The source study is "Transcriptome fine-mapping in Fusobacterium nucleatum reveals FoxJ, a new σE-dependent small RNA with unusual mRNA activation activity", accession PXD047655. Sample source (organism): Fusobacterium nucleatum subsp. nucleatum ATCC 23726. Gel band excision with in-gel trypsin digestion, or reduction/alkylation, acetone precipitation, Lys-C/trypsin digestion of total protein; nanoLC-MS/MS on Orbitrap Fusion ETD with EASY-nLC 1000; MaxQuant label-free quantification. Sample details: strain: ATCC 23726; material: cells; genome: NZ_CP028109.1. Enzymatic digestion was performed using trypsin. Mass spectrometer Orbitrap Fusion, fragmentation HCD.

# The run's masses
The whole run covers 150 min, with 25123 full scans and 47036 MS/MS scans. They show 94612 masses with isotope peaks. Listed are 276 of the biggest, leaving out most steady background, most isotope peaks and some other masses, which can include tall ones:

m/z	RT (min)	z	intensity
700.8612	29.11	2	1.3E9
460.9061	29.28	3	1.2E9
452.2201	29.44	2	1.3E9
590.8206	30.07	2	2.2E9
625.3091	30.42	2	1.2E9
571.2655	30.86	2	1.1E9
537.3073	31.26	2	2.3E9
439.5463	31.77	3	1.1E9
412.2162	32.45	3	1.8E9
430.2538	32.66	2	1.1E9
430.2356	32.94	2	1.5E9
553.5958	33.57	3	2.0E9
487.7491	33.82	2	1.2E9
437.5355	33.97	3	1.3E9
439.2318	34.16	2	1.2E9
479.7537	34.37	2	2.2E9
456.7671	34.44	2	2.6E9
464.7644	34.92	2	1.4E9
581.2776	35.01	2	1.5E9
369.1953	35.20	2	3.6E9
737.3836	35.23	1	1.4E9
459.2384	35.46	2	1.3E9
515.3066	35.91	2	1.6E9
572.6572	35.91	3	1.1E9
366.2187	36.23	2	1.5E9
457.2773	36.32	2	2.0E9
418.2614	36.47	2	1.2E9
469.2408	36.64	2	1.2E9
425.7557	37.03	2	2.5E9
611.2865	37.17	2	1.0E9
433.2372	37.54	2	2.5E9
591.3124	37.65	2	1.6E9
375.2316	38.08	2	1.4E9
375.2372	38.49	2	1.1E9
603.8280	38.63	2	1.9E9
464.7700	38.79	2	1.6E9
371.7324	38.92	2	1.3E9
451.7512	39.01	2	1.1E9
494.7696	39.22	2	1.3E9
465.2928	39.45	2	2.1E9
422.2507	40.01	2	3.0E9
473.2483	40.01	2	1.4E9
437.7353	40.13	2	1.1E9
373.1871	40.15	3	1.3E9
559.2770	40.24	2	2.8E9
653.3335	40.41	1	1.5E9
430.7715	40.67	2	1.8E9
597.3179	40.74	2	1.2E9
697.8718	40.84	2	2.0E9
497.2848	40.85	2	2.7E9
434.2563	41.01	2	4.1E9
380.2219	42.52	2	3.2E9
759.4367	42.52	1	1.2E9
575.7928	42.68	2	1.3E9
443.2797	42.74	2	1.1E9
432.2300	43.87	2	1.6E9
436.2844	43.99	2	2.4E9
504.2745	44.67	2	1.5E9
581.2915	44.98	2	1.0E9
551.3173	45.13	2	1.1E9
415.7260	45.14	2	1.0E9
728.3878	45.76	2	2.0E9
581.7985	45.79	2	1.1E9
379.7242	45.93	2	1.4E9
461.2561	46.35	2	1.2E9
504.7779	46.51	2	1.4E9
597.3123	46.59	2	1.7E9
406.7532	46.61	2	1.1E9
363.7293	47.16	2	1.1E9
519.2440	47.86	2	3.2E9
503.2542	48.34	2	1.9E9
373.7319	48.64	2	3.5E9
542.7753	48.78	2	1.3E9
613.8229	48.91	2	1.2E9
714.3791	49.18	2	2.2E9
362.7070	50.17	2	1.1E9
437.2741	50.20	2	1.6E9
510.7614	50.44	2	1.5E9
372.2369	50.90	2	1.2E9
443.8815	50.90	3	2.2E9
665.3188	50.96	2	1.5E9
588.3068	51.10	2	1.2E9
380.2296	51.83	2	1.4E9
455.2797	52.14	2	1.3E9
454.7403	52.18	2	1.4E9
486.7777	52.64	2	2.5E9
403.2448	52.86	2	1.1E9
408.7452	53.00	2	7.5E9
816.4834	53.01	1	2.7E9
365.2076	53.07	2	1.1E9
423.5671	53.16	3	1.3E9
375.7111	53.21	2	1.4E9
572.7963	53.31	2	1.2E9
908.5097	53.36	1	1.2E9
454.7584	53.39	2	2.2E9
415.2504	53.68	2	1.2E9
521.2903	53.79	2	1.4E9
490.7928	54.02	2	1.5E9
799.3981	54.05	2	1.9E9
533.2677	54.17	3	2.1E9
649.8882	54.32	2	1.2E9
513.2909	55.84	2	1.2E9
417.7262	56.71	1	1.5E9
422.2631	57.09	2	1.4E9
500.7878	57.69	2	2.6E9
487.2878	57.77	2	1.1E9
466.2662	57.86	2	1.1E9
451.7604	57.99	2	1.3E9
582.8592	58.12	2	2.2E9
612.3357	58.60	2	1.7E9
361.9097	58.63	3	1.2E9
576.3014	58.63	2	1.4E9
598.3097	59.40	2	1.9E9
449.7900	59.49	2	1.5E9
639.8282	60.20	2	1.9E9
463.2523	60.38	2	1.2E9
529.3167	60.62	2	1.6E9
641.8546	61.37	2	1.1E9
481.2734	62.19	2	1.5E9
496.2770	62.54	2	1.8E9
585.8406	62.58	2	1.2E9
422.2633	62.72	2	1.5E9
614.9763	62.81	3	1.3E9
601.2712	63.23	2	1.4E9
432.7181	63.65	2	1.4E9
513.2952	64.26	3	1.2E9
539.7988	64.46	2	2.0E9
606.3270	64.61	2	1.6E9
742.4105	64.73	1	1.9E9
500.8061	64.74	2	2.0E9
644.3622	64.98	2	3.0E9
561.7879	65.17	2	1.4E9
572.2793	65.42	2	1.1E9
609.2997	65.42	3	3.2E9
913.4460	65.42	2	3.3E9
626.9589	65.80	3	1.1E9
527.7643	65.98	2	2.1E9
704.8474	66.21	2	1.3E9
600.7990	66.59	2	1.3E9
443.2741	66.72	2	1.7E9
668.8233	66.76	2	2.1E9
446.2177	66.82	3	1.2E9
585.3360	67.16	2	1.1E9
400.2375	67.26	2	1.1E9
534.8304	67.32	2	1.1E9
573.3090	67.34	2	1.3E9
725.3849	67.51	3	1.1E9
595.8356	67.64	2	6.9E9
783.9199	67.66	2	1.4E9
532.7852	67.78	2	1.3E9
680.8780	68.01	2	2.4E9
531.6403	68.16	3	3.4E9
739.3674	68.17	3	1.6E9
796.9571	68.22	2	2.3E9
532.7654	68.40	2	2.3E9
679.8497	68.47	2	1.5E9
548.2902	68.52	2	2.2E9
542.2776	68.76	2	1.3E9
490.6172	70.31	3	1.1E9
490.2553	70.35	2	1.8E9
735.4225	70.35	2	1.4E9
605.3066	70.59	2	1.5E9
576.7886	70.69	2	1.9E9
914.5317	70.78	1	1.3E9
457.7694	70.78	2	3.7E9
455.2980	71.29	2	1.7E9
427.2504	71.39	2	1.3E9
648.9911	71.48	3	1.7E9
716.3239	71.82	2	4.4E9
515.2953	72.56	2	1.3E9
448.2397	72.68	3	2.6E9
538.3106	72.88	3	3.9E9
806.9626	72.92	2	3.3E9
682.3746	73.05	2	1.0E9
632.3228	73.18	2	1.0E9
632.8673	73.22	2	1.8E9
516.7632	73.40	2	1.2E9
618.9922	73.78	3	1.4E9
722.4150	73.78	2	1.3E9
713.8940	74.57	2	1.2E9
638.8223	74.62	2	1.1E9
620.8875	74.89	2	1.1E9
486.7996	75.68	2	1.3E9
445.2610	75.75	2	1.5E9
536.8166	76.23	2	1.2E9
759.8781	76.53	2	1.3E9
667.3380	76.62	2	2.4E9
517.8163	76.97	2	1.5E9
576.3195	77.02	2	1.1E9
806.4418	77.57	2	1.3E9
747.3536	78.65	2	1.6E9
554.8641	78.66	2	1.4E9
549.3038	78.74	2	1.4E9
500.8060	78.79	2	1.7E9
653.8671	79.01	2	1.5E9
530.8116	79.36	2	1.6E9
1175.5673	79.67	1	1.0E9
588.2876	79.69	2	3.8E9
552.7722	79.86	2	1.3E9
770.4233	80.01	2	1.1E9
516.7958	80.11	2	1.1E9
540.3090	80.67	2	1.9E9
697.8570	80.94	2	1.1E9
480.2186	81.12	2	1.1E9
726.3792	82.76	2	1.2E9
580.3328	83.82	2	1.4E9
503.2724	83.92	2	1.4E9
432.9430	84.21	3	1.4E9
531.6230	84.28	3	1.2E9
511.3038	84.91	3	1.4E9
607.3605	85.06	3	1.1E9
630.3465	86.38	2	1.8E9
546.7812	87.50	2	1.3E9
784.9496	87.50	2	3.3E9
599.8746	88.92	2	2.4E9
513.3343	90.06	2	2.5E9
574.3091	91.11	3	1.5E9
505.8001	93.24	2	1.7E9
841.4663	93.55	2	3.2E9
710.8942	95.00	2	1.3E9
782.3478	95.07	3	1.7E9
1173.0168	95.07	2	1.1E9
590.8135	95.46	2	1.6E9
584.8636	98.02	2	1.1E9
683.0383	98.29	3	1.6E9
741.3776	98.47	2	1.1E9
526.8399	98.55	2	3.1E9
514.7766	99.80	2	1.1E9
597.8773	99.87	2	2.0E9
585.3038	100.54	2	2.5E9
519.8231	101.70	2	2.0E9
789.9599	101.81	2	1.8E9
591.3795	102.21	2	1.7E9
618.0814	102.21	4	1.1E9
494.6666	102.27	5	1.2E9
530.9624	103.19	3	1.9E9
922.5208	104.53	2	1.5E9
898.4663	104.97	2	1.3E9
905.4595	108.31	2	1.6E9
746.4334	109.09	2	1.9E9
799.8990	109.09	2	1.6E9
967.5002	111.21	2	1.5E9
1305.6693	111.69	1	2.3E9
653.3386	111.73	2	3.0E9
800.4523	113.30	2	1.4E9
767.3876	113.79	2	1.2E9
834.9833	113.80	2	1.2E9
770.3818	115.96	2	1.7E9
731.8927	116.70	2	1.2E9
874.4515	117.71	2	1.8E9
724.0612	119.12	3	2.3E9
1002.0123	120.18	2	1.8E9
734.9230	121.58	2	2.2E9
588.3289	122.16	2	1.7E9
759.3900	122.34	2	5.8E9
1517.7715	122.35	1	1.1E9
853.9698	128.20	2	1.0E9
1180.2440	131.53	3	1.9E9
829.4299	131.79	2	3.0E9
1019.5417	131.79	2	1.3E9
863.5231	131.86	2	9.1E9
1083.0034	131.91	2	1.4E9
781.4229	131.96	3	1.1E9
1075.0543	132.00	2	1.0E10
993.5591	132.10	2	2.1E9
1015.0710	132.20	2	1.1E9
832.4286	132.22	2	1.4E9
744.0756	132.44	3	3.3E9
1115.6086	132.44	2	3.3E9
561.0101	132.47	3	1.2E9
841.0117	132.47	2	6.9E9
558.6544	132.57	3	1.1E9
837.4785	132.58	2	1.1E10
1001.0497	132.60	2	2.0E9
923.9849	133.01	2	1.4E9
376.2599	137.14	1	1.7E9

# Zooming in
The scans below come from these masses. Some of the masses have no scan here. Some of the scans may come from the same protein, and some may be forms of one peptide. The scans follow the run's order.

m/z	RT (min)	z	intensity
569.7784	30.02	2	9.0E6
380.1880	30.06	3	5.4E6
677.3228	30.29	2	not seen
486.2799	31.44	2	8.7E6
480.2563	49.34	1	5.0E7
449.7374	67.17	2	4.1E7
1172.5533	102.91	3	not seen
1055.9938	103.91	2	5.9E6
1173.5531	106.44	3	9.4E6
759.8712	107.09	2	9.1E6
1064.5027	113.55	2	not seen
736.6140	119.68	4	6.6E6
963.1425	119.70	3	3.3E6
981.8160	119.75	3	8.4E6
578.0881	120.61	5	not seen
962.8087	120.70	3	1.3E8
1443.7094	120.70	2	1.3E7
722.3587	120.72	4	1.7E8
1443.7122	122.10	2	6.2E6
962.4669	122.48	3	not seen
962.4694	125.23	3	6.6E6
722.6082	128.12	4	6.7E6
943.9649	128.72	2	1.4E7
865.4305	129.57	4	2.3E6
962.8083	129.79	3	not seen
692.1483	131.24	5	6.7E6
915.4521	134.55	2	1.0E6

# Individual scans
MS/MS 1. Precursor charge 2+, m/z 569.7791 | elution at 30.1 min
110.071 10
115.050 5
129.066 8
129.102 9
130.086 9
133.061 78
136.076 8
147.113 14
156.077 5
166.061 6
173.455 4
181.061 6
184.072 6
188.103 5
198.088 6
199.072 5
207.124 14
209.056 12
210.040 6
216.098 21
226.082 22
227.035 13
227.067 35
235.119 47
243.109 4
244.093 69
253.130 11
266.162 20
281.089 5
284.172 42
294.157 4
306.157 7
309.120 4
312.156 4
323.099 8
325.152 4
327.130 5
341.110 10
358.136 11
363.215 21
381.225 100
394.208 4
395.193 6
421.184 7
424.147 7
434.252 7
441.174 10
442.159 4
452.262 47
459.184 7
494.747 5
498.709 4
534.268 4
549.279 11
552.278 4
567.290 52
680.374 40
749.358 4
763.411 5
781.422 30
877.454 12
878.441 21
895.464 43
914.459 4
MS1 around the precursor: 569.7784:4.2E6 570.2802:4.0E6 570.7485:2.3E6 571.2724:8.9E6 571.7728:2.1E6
Peak identities:
y1 147.113
y2 284.172
y3 381.225
y4 452.262
y5 567.290
y6 680.374
y7 781.422
y8 895.464
b2 244.093
b3 358.136
b4 459.184
y1-H2O 129.102
y1-NH3 130.086
y2-H2O 266.162
y3-H2O 363.215
y4-H2O 434.252
y5-H2O 549.279
y7-H2O 763.411
y8-H2O 877.454
y8-NH3 878.441
b2-H2O 226.082
b2-NH3 227.067
b3-NH3 341.110
b4-H2O 441.174
b4-NH3 442.159
a2 216.098
internal PH-CO 207.124
internal PH 235.119
internal QN 243.109
internal APH 306.157
internal DAPH 421.184
H immonium 110.071
Suggested sequence: DQNTLDAPHK, 99%

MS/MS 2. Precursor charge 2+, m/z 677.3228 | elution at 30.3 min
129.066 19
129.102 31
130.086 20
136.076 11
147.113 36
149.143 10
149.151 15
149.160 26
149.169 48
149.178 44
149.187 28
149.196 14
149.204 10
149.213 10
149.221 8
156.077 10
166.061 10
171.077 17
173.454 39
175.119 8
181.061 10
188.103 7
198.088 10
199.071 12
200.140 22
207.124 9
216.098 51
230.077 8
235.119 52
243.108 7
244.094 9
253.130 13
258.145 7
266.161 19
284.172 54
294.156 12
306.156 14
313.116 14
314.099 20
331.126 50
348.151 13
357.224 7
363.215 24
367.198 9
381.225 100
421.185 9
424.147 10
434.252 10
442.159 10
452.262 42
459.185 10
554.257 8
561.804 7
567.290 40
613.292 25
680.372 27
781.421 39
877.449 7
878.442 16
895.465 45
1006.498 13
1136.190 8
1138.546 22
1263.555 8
Compared with scan 1, the neutral mass is about 215.09 Da heavier. Shared peaks include scan 1's y1, y2, y3, y4, y5, y6, y7 and y8. Shifted by that mass: scan 1's b2 to 459.185 (b4 here).
Peak identities:
y1 147.113
y2 284.172
y3 381.225
y4 452.262
y5 567.290
y6 680.372
y7 781.421
y8 895.465
y10 1138.546
b2 216.098
b3 331.126
b4 459.185
y1-H2O 129.102
y1-NH3 130.086
y2-H2O 266.161
y3-H2O 363.215
y4-H2O 434.252
y8-H2O 877.449
y8-NH3 878.442
y9-NH3 1006.498
b2-H2O 198.088
b2-NH3 199.071
b3-H2O 313.116
b3-NH3 314.099
b4-NH3 442.159
a2 188.103
internal PH-CO 207.124
internal ND 230.077
internal PH 235.119
internal QN 243.108
internal DQ 244.094
internal APH 306.156
internal DAPH 421.185
Suggested sequence: TNDQNTLDAPHK, 99%

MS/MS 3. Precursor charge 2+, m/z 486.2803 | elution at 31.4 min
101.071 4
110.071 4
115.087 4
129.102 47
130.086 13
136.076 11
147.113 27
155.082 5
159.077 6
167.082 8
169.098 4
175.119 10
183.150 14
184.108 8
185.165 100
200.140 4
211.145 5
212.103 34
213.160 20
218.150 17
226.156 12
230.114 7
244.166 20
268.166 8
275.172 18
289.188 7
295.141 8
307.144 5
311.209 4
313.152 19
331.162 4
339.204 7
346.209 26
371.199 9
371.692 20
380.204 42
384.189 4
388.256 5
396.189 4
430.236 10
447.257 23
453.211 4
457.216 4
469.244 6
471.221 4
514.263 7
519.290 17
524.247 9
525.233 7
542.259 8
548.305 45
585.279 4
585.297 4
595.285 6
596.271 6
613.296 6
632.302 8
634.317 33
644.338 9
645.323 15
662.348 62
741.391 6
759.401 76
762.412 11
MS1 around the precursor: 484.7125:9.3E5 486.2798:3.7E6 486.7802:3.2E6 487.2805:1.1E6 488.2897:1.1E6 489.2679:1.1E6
Peak identities:
y1 147.113
y2 218.150
y3 289.188
y4 346.209
y5 447.257
y6 548.305
y7 662.348
y8 759.401
y8 2+ 380.204
b2 213.160
y1-H2O 129.102
y1-NH3 130.086
y2-H2O 200.140
y7-H2O 644.338
y7-NH3 645.323
y8-H2O 741.391
y8-H2O 2+ 371.199
y8-NH3 2+ 371.692
a2 185.165
internal TG 159.077
internal PN-CO 184.108
internal PN 212.103
internal TGA 230.114
internal PNT-H2O 295.141
internal PNT 313.152
internal TTGA 331.162
internal PNTTG 471.221
internal PNTTGA 542.259
Suggested sequence: IVPNTTGAAK, 99%

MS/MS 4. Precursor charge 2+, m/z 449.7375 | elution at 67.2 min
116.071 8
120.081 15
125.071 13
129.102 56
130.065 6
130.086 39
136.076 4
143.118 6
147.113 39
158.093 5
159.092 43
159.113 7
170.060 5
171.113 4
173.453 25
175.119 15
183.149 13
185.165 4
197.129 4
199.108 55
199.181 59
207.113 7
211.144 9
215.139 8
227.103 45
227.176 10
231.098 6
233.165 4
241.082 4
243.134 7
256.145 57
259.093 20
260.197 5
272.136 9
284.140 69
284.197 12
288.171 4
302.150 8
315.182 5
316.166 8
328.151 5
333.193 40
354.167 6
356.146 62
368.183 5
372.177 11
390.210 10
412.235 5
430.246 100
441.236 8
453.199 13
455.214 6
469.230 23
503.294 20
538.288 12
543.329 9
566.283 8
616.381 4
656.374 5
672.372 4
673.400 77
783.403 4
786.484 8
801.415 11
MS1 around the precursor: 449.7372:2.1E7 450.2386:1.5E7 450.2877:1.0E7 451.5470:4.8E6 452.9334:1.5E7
Peak identities:
y1 147.113
y2 333.193
y3 430.246
y4 543.329
y5 672.372
y6 801.415
b2 227.103
b3 356.146
b4 469.230
b5 566.283
y1-H2O 129.102
y1-NH3 130.086
y2-H2O 315.182
y2-NH3 316.166
y3-H2O 412.235
y6-H2O 783.403
a2 199.108
a3 328.151
a4 441.236
a5 538.288
internal LP-CO 183.149
internal LP 211.144
internal EL-CO 215.139
internal EE-CO 231.098
internal EE-H2O 241.082
internal EL 243.134
internal PW-CO 256.145
internal EE 259.093
internal PW 284.140
internal EEL-H2O 354.167
internal EEL 372.177
W immonium 159.092
Suggested sequence: PEELPWK, 99%

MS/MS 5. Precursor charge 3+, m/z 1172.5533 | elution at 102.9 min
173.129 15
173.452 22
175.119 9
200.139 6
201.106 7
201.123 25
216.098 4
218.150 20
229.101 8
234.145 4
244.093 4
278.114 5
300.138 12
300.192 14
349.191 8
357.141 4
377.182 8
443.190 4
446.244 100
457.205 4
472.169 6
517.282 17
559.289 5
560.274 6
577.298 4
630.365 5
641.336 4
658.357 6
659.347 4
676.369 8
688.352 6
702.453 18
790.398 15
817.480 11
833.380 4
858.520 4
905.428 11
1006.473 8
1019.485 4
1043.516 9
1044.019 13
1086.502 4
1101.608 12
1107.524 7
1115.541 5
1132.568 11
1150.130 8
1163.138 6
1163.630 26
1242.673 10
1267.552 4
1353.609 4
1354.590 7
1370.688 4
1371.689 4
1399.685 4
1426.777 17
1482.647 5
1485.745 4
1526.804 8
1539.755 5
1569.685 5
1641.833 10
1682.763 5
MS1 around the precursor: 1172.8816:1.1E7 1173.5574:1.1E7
Peak identities:
y2 218.150
y3 349.191
y4 446.244
y5 517.282
y6 630.365
y9 1006.473
y10 1107.524
y11 1267.552
y12 1354.590
y14 1482.647
y15 1569.685
y16 1682.763
b2 201.123
b3 300.192
b5 577.298
b6 676.369
b8 905.428
b9 1019.485
b10 1132.568
y2-H2O 200.139
y16-NH3 2+ 833.380
b5-H2O 559.289
b5-NH3 560.274
b6-H2O 658.357
b6-NH3 659.347
b10-NH3 1115.541
b13-H2O 1399.685
a2 173.129
internal PM-CO 201.106
internal SGA 216.098
internal PM 229.101
internal YN 278.114
internal APM 300.138
internal VYN 377.182
internal NVND 443.190
internal NDNI 457.205
Suggested sequence: TVVYNVNDNILDGSETVISGASC(cam)TTN(deam)C(cam)LAPMAK, 99%

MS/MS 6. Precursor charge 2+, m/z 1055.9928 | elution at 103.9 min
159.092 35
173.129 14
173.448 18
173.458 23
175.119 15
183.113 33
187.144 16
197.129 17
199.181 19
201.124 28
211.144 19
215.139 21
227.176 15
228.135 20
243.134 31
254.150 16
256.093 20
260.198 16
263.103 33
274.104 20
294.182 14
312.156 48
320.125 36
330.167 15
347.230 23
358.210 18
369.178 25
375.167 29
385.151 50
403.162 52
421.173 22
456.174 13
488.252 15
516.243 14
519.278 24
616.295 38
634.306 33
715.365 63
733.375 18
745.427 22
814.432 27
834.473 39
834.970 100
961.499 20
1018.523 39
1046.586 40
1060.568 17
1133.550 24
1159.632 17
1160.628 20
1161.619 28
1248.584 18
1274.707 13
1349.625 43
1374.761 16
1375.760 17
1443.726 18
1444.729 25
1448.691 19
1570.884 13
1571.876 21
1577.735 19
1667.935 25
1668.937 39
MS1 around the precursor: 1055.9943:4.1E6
Peak identities:
y2 260.198
y3 347.230
y5 519.278
y6 616.295
y7 715.365
y8 814.432
y9 961.499
y10 1018.523
y11 1133.550
y12 1248.584
y13 1349.625
y14 1448.691
y15 1577.735
b2 263.103
b3 320.125
b4 421.173
b4-H2O 403.162
b5-H2O 516.243
internal DGT-H2O 256.093
internal DGT 274.104
internal EVT-H2O 312.156
internal EVT 330.167
Suggested sequence: FDGTIEVTDDGFVVN(-nh3)GDSIK, 75%

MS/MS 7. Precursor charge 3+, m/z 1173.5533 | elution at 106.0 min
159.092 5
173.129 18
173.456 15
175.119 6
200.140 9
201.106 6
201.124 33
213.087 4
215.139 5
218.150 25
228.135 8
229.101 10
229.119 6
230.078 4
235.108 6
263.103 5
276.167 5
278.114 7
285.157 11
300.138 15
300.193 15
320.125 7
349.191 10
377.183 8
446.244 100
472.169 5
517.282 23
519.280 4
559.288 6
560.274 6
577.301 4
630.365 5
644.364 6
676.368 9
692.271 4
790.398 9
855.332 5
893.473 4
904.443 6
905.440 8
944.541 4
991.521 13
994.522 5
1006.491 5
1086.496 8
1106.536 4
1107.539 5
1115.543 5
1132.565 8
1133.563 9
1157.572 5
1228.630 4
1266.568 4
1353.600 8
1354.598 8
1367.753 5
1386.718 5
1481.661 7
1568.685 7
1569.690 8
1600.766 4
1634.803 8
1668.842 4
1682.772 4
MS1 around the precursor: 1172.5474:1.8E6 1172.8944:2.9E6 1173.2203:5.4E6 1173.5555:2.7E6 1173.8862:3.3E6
Peak identities:
y2 218.150
b2 201.124
b3 300.193
b5 577.301
b6 676.368
b8 905.440
y2-H2O 200.140
b5-H2O 559.288
b5-NH3 560.274
a2 173.129
internal VYN 377.183
Suggested sequence: TVVYNVNDNVLDGSETVISGASC(cam)TTNC(cam)LAPM(ox)AK via the M+2 peak, 55%

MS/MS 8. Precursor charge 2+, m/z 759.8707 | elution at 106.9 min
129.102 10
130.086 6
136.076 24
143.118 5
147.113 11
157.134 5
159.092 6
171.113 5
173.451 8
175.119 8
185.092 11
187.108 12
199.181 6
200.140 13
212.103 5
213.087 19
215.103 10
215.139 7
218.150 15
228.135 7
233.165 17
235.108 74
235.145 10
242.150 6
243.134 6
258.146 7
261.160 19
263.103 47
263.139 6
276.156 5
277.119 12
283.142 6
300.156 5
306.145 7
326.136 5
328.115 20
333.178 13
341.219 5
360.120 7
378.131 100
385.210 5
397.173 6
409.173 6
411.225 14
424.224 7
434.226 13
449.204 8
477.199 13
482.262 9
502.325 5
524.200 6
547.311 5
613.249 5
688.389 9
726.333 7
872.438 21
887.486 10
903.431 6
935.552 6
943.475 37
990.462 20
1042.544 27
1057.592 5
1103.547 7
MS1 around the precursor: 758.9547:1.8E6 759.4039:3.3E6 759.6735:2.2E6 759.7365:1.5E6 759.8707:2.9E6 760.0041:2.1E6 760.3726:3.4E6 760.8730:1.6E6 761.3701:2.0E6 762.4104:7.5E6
Peak identities:
y1 147.113
y2 218.150
y3 333.178
y4 434.226
y5 547.311
y8 872.438
y9 943.475
y10 1042.544
b2 263.103
b3 378.131
b4 477.199
y1-H2O 129.102
y1-NH3 130.086
y2-H2O 200.140
b3-H2O 360.120
a2 235.108
a4 449.204
internal VA-CO 143.118
internal VA 171.113
internal DV-CO 187.108
internal DV 215.103
internal LT 215.139
internal IN(-nh3)D 326.136
internal DVVA 385.210
internal AIN(-nh3)D 397.173
Suggested sequence: DFDVVAIN(-nh3)DLTDAK, 70%

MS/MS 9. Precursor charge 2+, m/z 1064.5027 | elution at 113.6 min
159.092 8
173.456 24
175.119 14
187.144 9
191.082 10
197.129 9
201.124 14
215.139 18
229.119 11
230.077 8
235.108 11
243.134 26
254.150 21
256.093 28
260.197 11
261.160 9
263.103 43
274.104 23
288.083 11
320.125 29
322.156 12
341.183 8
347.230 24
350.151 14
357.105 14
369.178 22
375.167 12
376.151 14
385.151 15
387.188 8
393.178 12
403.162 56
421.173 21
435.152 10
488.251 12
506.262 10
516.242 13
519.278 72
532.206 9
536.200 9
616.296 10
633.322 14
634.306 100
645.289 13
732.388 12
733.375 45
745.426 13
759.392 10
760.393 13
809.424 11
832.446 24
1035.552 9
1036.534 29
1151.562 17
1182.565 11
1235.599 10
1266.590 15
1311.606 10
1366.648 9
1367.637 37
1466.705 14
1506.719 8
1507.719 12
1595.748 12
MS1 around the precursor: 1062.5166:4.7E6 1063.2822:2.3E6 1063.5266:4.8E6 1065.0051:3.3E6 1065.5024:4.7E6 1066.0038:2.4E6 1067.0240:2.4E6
Peak identities:
y2 260.197
y3 347.230
y5 519.278
y6 633.322
y7 732.388
y10 1035.552
y13 1366.648
b2 263.103
b3 320.125
b4 421.173
y6-NH3 616.296
b4-H2O 403.162
b5-H2O 516.242
b6-H2O 645.289
a2 235.108
a4 393.178
internal DGT-H2O 256.093
internal DGT 274.104
internal DDG 288.083
internal DGTI 387.188
internal DDGF 435.152
Suggested sequence: FDGTIEVTDDGFVVNGDSIK, 90%

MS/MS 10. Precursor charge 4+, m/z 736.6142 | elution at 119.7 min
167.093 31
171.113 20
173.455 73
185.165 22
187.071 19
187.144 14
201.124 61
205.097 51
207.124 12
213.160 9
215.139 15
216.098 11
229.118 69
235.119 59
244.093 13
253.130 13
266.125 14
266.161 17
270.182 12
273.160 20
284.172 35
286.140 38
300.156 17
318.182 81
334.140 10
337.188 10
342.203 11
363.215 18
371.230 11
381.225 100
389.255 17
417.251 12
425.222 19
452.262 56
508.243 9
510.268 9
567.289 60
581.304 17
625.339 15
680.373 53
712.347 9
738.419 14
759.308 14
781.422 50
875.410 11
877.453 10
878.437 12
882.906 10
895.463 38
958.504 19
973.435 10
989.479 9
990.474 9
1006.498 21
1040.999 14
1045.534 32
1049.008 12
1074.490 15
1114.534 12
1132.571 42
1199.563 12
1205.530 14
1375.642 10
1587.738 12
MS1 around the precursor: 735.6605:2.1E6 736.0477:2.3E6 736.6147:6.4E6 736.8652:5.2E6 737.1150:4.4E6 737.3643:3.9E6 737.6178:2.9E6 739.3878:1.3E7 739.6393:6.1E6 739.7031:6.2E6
Against scan 2, this peptide measures about 1589.80 Da heavier. Shared peaks include that scan's y2, y3, y4, y5, y6, y7 and y8.
Peak identities:
y2 284.172
y3 381.225
y4 452.262
y5 567.289
y6 680.373
y7 781.422
y8 895.463
y14 1587.738
y18 2+ 1049.008
y19 2+ 1114.534
b2 205.097
b3 318.182
b4 417.251
y2-H2O 266.161
y3-H2O 363.215
y8-H2O 877.453
y8-NH3 878.437
y9-NH3 1006.498
y15-NH3 2+ 882.906
y17-H2O 2+ 989.479
a4 389.255
internal GI 171.113
internal IV-CO 185.165
internal EG 187.071
internal TI-CO 187.144
internal VE-CO 201.124
internal PH-CO 207.124
internal IV 213.160
internal TI 215.139
internal TN 216.098
internal VE 229.118
internal PH 235.119
internal DQ 244.093
internal H(cam)A 266.125
internal GIV 270.182
internal VEG 286.140
internal EGL 300.156
internal IVE 342.203
internal TTIH(cam) 510.268
Suggested sequence: FGIVEGLMTTIH(cam)AYTNDQNTLDAPHK, 70%

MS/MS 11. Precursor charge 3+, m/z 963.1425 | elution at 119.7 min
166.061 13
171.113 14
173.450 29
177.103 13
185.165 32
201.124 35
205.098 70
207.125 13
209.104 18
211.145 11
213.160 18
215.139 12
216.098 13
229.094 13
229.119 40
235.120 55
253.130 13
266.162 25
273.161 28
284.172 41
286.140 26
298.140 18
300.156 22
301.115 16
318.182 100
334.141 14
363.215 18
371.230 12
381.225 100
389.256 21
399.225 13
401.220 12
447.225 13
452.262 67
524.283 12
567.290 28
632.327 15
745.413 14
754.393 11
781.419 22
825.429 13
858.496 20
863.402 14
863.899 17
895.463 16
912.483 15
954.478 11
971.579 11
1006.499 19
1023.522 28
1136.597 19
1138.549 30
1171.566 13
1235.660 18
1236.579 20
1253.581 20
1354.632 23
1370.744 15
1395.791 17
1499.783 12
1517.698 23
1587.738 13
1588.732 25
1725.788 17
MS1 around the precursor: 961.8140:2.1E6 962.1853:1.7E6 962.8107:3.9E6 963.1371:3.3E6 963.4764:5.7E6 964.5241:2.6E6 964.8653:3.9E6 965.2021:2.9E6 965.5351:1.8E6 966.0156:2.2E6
Compared with scan 2, this peptide measures about 1533.77 Da heavier. Shared peaks include scan 2's y2, y3, y4, y5, y7, y8 and y10.
Peak identities:
y2 284.172
y3 381.225
y4 452.262
y5 567.290
y7 781.419
y8 895.463
y9 1023.522
y10 1138.549
y11 1253.581
y12 1354.632
y13 1517.698
y14 1588.732
y15 1725.788
y15 2+ 863.402
y21 2+ 1171.566
b2 205.098
b3 318.182
y2-H2O 266.162
y3-H2O 363.215
y9-NH3 1006.499
a2 177.103
internal GI 171.113
internal IV-CO 185.165
internal VE-CO 201.124
internal PH-CO 207.125
internal HA 209.104
internal IV 213.160
internal TI 215.139
internal NT 216.098
internal VE 229.119
internal PH 235.120
internal VEG 286.140
internal EGL 300.156
internal MTT 334.141
internal GIVE 399.225
internal LMTT 447.225
y15 2+ M+1 863.899
Suggested sequence: FGIVEGLMTTIHAYTN(deam)DQNTLDAPHK, 98%

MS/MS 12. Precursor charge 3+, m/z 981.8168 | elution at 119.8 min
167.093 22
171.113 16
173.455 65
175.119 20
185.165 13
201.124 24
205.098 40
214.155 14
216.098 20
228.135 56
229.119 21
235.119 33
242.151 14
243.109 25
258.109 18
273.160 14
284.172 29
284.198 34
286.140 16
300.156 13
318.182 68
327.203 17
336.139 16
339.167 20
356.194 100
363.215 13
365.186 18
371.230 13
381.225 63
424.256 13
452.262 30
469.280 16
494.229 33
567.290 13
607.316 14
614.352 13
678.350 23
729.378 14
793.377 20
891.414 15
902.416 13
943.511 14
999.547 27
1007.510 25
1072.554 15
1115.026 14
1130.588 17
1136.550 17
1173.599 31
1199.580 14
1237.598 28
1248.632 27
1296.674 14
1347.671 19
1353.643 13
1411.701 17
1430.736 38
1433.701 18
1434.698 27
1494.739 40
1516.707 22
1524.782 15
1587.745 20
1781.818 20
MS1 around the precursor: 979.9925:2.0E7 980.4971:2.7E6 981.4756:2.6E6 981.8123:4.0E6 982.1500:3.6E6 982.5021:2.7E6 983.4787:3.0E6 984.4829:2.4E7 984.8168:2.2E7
Peak identities:
y2 284.172
y3 381.225
y4 452.262
y5 567.290
y12 1353.643
y13 1516.707
y14 1587.745
y15 1781.818
y15 2+ 891.414
y21 2+ 1199.580
b2 205.098
b3 318.182
y3-H2O 363.215
b22-H2O 2+ 1237.598
internal VEG 286.140
internal EGL 300.156
Suggested sequence: FGIVEGLMTTIH(cam)AYTNDQNTLDAPHK, 40%

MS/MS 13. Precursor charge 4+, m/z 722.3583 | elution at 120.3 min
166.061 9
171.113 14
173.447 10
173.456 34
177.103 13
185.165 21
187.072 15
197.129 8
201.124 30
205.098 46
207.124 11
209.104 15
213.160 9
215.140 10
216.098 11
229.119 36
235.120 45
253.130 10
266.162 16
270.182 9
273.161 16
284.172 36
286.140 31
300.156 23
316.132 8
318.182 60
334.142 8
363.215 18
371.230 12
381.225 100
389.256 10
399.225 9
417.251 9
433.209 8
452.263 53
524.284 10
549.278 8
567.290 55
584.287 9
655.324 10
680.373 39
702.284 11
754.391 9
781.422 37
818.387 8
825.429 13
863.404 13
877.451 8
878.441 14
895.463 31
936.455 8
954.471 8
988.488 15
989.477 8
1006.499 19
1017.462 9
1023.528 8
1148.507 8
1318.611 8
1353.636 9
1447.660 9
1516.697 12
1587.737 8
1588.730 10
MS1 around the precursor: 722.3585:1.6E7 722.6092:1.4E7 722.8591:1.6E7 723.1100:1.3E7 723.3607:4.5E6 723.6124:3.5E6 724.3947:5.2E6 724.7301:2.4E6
Relative to scan 11, this peptide measures about 1.00 Da lighter. The peaks in common include that scan's b3, y2, y3, y4, y5, y7, y8 and y9. Moved by the same mass: that scan's y12 to 1353.636, y13 to 1516.697, y14 to 1587.737.
Peak identities:
y2 284.172
y3 381.225
y4 452.263
y5 567.290
y6 680.373
y7 781.422
y8 895.463
y9 1023.528
y12 1353.636
y13 1516.697
y14 1587.737
b2 205.098
b3 318.182
b4 417.251
y2-H2O 266.162
y3-H2O 363.215
y5-H2O 549.278
y8-H2O 877.451
y8-NH3 878.441
y9-NH3 1006.499
a2 177.103
a4 389.256
internal GI 171.113
internal IV-CO 185.165
internal EG 187.072
internal TI-H2O 197.129
internal VE-CO 201.124
internal PH-CO 207.124
internal HA 209.104
internal IV 213.160
internal TI 215.140
internal TN 216.098
internal VE 229.119
internal PH 235.120
internal GIV 270.182
internal VEG 286.140
internal EGL 300.156
internal MTT-H2O 316.132
internal MTT 334.142
internal GIVE 399.225
y14 M+1 1588.730
Suggested sequence: FGIVEGLMTTIHAYTNDQNTLDAPHK, 99%

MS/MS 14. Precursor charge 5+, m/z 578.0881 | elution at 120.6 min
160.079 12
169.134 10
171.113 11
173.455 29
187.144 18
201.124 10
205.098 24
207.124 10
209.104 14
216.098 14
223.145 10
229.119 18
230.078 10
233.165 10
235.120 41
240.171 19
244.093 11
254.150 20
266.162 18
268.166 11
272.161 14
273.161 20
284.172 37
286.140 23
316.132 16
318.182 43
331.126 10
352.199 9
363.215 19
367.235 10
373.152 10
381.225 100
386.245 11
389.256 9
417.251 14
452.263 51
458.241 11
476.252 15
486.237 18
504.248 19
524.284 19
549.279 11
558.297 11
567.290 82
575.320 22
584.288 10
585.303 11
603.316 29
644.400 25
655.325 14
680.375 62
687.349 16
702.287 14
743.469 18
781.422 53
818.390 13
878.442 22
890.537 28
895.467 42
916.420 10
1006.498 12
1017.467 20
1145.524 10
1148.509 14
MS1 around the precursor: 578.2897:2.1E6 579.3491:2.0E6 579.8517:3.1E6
Same neutral mass as scan 13, in a different charge state and at about the same time. The peaks in common include scan 13's b4, y2, y3, y4, y5, y6, y7 and y8.
Peak identities:
y2 284.172
y3 381.225
y4 452.263
y5 567.290
y6 680.375
y7 781.422
y8 895.467
b2 205.098
b3 318.182
b4 417.251
b6 603.316
y2-H2O 266.162
y3-H2O 363.215
y5-H2O 549.279
y8-NH3 878.442
y9-NH3 1006.498
b6-H2O 585.303
a4 389.256
a6 575.320
internal GI 171.113
internal VE-CO 201.124
internal PH-CO 207.124
internal HA 209.104
internal TN 216.098
internal VE 229.119
internal ND 230.078
internal PH 235.120
internal DQ 244.093
internal VEG 286.140
internal TND 331.126
internal TIH 352.199
Suggested sequence: FGIVEGLMTTIHAYTNDQNTLDAPHK, 90%

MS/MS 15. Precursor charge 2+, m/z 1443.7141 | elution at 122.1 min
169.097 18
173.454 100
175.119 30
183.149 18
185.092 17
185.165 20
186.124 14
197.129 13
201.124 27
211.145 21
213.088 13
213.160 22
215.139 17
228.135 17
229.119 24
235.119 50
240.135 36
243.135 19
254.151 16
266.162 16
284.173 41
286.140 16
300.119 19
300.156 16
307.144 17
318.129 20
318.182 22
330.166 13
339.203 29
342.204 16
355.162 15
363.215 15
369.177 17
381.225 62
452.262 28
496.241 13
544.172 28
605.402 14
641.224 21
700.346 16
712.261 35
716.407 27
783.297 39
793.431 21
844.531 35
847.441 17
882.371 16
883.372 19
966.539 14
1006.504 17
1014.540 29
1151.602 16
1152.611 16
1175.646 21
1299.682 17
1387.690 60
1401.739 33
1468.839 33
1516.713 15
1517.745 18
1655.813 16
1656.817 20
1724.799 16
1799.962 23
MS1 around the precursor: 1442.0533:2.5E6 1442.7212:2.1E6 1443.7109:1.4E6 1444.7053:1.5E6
Same neutral mass as scan 14, at another charge. The peaks in common include scan 14's b3, y2, y3 and y4.
Peak identities:
y2 284.173
y3 381.225
y4 452.262
y13 1516.713
y15 1724.799
b3 318.182
b7 716.407
b8 847.441
b12 1299.682
y2-H2O 266.162
y3-H2O 363.215
y9-NH3 1006.504
Suggested sequence: FGIVEGLMTTIHAYTNDQNTLDAPHK, 90%

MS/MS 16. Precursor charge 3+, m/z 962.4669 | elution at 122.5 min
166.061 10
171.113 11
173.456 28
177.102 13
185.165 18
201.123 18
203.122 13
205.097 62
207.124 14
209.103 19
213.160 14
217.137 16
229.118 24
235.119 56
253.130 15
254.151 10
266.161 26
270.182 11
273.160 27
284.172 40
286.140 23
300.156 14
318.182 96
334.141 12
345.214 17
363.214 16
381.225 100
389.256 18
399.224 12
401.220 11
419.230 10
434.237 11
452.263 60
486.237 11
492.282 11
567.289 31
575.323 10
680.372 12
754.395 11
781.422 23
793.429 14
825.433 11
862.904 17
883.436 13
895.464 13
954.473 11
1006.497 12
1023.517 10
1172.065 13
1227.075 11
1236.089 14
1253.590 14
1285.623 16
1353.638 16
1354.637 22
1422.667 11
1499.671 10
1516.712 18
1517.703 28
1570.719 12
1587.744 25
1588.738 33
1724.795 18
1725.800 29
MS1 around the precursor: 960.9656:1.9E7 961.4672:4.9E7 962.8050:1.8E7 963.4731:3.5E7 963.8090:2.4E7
Peak identities: nothing assigned
Suggested sequence: unassigned

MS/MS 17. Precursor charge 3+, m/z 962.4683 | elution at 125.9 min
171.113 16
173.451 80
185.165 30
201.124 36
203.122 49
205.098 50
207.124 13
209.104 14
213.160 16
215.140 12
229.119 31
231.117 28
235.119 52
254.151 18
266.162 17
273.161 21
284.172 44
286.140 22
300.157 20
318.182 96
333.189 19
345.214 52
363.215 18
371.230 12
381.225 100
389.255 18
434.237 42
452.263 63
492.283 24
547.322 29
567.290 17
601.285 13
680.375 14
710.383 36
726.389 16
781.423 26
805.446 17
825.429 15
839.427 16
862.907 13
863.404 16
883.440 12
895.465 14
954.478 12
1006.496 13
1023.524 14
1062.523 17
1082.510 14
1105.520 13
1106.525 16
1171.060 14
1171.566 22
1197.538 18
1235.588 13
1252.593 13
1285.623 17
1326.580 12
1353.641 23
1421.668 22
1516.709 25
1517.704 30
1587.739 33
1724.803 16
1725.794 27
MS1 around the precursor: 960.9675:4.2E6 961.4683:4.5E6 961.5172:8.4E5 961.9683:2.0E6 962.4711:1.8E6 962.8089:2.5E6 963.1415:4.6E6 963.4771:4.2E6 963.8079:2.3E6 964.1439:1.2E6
Peak identities: nothing assigned
Suggested sequence: unidentified

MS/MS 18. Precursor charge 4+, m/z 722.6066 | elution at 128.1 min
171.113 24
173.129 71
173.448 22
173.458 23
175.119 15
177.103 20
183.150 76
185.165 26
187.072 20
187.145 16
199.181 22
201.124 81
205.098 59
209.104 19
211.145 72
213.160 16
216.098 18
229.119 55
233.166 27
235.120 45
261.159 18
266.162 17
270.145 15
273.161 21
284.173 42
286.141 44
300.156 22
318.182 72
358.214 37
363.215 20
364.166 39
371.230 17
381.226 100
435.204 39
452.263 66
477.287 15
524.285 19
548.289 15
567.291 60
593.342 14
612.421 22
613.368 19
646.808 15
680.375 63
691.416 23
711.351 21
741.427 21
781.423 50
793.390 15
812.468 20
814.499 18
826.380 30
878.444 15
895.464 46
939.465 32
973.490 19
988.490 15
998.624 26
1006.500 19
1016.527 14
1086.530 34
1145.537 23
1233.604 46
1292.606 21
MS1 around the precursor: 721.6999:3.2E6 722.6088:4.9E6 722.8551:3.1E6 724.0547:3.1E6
Peak identities:
y2 284.173
y3 381.226
y4 452.263
y5 567.291
y6 680.375
y7 781.423
y8 895.464
b2 205.098
b3 318.182
y2-H2O 266.162
y3-H2O 363.215
y8-NH3 878.444
y9-NH3 1006.500
a2 177.103
internal VEG 286.141
internal EGL 300.156
Suggested sequence: FGIVEGLMTTIHAYTNDQNTLDAPHK via the M+1 peak, 60%; else FGIVEGLMTTIHAYTN(deam)DQNTLDAPHK, 20%
A deamidated peptide is hard to tell from a heavier isotope of the unmodified one.

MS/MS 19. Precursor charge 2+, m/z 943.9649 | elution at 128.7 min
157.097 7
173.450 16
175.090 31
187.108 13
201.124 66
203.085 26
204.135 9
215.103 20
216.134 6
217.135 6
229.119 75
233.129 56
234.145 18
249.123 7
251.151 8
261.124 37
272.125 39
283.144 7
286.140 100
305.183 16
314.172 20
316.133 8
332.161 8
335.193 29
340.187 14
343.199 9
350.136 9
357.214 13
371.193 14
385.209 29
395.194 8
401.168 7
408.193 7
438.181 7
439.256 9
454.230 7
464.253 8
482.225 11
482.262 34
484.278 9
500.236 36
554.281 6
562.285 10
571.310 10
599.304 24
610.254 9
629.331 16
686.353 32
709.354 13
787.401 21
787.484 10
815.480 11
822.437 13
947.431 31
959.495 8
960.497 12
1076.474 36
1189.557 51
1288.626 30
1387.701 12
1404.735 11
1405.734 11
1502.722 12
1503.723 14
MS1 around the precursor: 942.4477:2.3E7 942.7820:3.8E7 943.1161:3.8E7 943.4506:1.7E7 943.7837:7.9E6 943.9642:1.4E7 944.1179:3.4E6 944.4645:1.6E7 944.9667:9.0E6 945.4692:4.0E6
Peak identities:
y2 234.145
y3 335.193
y4 482.262
y5 629.331
y6 686.353
y7 787.401
y8 947.431
y9 1076.474
y10 1189.557
y11 1288.626
y12 1387.701
y13 1502.722
b2 229.119
b3 286.140
b4 385.209
b5 500.236
b6 599.304
y2-H2O 216.134
y4-H2O 464.253
b5-H2O 482.225
a2 201.124
a4 357.214
a6 571.310
internal GV 157.097
internal VD-CO 187.108
internal VD 215.103
internal FT 249.123
internal GVD 272.125
internal VDV 314.172
internal GVDV 371.193
y13 M+1 1503.723
Suggested sequence: DLGVDVVLEC(cam)TGFFTSK, 99%
Probable co-eluting peptide: AMLPYFSDYYGNPFSLHLFGAETGK [z=3] - b2 203.085, y2 204.135, y3 305.183, y6 562.285, y7 709.354, y8 822.437, y9 959.495

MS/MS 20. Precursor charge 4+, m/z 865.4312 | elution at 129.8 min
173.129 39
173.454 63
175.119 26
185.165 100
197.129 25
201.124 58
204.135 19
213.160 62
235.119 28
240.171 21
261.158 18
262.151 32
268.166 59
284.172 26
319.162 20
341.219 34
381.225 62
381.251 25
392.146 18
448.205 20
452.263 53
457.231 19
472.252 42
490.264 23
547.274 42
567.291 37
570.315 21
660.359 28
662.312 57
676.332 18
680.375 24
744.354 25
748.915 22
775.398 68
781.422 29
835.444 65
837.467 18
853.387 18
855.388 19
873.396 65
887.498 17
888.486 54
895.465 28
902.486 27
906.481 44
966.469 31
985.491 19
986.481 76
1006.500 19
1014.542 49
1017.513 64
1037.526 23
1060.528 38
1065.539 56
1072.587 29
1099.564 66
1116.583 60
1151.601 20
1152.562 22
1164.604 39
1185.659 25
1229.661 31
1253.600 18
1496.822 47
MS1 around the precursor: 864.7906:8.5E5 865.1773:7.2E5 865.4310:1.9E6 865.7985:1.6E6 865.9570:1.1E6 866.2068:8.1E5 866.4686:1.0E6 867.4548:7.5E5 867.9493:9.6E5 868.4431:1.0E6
Peak identities:
y2 284.172
y3 381.225
y4 452.263
y5 567.291
y6 680.375
y7 781.422
y8 895.465
b2 213.160
b7 775.398
b8 888.486
y9-NH3 1006.500
b10-NH3 1099.564
a2 185.165
Suggested sequence: VLN(deam)DKFGIVEGLMTTIHAYTNDQNTLDAPHK via the M+2 peak, 90%

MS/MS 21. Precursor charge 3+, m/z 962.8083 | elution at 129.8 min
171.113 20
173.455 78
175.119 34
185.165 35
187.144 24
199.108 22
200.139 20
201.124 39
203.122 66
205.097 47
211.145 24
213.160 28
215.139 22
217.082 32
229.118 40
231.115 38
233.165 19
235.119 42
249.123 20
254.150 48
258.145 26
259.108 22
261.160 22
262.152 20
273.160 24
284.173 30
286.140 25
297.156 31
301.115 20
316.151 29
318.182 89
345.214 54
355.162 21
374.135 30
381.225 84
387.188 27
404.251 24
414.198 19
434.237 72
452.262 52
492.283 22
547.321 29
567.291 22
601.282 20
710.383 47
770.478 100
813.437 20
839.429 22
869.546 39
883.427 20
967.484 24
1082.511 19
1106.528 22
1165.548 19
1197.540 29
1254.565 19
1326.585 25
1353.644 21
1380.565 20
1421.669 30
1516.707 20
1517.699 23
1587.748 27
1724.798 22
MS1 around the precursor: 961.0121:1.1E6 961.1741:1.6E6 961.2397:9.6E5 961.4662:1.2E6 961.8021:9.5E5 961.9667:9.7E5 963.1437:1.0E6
Same neutral mass as scan 13, at another charge, but 10 min later. The peaks in common include that scan's b3, y2, y3, y4, y5, y12, y13 and y14.
Peak identities:
y2 284.173
y3 381.225
y4 452.262
y5 567.291
y12 1353.644
y13 1516.707
y14 1587.748
y15 1724.798
b2 205.097
b3 318.182
y13 M+1 1517.699
Suggested sequence: FGIVEGLMTTIHAYTNDQNTLDAPHK, 90%

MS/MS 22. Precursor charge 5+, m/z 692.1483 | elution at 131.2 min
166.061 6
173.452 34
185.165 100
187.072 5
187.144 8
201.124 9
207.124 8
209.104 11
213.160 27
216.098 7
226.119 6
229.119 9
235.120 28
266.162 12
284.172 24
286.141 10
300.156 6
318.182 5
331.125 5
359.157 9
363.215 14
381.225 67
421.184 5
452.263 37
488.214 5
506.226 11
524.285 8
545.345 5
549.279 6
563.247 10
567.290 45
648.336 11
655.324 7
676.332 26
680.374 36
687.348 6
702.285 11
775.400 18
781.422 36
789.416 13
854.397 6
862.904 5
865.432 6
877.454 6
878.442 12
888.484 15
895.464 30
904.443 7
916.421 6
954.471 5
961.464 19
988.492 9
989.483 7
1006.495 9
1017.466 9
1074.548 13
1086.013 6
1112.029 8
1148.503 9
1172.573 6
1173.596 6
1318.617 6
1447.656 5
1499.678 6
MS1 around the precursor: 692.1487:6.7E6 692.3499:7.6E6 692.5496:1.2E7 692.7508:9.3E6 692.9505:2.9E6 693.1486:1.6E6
Compared with scan 11, the neutral mass is about 569.30 Da heavier. Shared peaks include that scan's y2, y3, y4, y5, y7 and y8.
Peak identities:
y2 284.172
y3 381.225
y4 452.263
y5 567.290
y6 680.374
y7 781.422
y8 895.464
y15 2+ 862.904
y19 2+ 1086.013
b2 213.160
b7 775.400
b8 888.484
y2-H2O 266.162
y3-H2O 363.215
y5-H2O 549.279
y8-H2O 877.454
y8-NH3 878.442
y9-NH3 1006.495
y13-NH3 1499.678
y15-NH3 2+ 854.397
y17-NH3 2+ 961.464
a2 185.165
internal EG 187.072
internal LN(deam)-CO 201.124
internal PH-CO 207.124
internal HA 209.104
internal TN 216.098
internal LN(deam) 229.119
internal PH 235.120
internal VEG 286.141
internal EGL 300.156
internal FGI 318.182
internal TND 331.125
internal N(deam)DK 359.157
internal DAPH 421.184
internal N(deam)DKF 506.226
Suggested sequence: VLN(deam)DKFGIVEGLMTTIHAYTNDQNTLDAPHK, 80%

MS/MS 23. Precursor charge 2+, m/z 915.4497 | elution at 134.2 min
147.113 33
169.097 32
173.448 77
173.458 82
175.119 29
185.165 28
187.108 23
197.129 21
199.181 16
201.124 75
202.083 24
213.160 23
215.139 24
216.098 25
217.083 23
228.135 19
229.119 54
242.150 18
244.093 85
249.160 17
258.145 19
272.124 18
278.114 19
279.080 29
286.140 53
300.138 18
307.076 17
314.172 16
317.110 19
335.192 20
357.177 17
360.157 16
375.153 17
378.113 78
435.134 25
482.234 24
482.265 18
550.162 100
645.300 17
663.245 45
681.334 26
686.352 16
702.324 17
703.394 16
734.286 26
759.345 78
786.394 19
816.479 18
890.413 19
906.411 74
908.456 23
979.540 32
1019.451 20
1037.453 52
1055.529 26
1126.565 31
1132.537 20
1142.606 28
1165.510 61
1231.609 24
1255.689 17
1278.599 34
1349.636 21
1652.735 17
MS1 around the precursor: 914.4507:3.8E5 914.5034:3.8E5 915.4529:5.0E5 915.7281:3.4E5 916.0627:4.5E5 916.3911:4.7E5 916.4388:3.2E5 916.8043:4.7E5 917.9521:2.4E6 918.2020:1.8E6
Against scan 19, this peptide measures about 57.03 Da lighter. Recurring here: that scan's b2, b3, y3, y4 and y6. Shifted by that mass: that scan's y8 to 890.413, y9 to 1019.451, y10 to 1132.537, y11 to 1231.609.
Peak identities:
y1 147.113
y3 335.192
y4 482.265
y6 686.352
y8 890.413
y9 1019.451
y10 1132.537
y11 1231.609
b2 229.119
b3 286.140
a2 201.124
a3 258.145
internal GVD 272.124
internal VDV 314.172
Suggested sequence: DLGVDVVLECTGFFTSK, 99%

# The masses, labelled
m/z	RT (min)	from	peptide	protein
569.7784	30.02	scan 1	DQNTLDAPHK	gap
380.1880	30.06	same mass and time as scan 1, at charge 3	DQNTLDAPHK	gap
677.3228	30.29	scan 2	TNDQNTLDAPHK	gap
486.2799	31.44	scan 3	IVPNTTGAAK	gap
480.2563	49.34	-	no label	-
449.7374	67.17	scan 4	PEELPWK	gap
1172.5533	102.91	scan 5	TVVYNVNDNILDGSETVISGASC(cam)TTN(deam)C(cam)LAPMAK	gap
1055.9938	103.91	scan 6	FDGTIEVTDDGFVVN(-nh3)GDSIK (uncertain)	gap, if the peptide is right
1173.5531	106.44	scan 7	TVVYNVNDNVLDGSETVISGASC(cam)TTNC(cam)LAPM(ox)AK via the M+2 peak (uncertain)	a variant or close relative of gap, if the peptide is right
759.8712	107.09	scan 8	DFDVVAIN(-nh3)DLTDAK (uncertain)	gap, if the peptide is right
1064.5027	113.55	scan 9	FDGTIEVTDDGFVVNGDSIK	gap
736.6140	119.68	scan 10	FGIVEGLMTTIH(cam)AYTNDQNTLDAPHK (uncertain)	gap, if the peptide is right
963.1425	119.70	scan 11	FGIVEGLMTTIHAYTN(deam)DQNTLDAPHK	gap
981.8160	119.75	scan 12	FGIVEGLMTTIH(cam)AYTNDQNTLDAPHK (only a guess)	gap, if the peptide is right
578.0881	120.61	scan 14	FGIVEGLMTTIHAYTNDQNTLDAPHK	gap
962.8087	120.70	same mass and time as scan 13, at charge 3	FGIVEGLMTTIHAYTNDQNTLDAPHK	gap
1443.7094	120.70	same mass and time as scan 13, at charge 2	FGIVEGLMTTIHAYTNDQNTLDAPHK	gap
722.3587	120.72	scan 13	FGIVEGLMTTIHAYTNDQNTLDAPHK	gap
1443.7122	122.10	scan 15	FGIVEGLMTTIHAYTNDQNTLDAPHK	gap
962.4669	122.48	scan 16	no label	-
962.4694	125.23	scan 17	no label	-
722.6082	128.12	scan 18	FGIVEGLMTTIHAYTNDQNTLDAPHK via the M+1 peak (uncertain)	gap, if the peptide is right
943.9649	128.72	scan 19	DLGVDVVLEC(cam)TGFFTSK	gap
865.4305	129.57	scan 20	VLN(deam)DKFGIVEGLMTTIHAYTNDQNTLDAPHK via the M+2 peak	gap
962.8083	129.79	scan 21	FGIVEGLMTTIHAYTNDQNTLDAPHK	gap
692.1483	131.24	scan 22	VLN(deam)DKFGIVEGLMTTIHAYTNDQNTLDAPHK (uncertain)	gap, if the peptide is right
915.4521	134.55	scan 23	DLGVDVVLECTGFFTSK	gap

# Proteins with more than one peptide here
- Scans 1, 2, 3, 4, 5, 9, 11, 13, 14, 15, 19, 20, 21 and 23: 9 peptides of Glyceraldehyde-3-phosphate dehydrogenase (gap, D5RAR0). These scans cover residues 54-73, 80-103, 129-192 and 206-215 of its 335 residues. Scans 6, 7, 8, 10, 12, 18 and 22 may belong here too.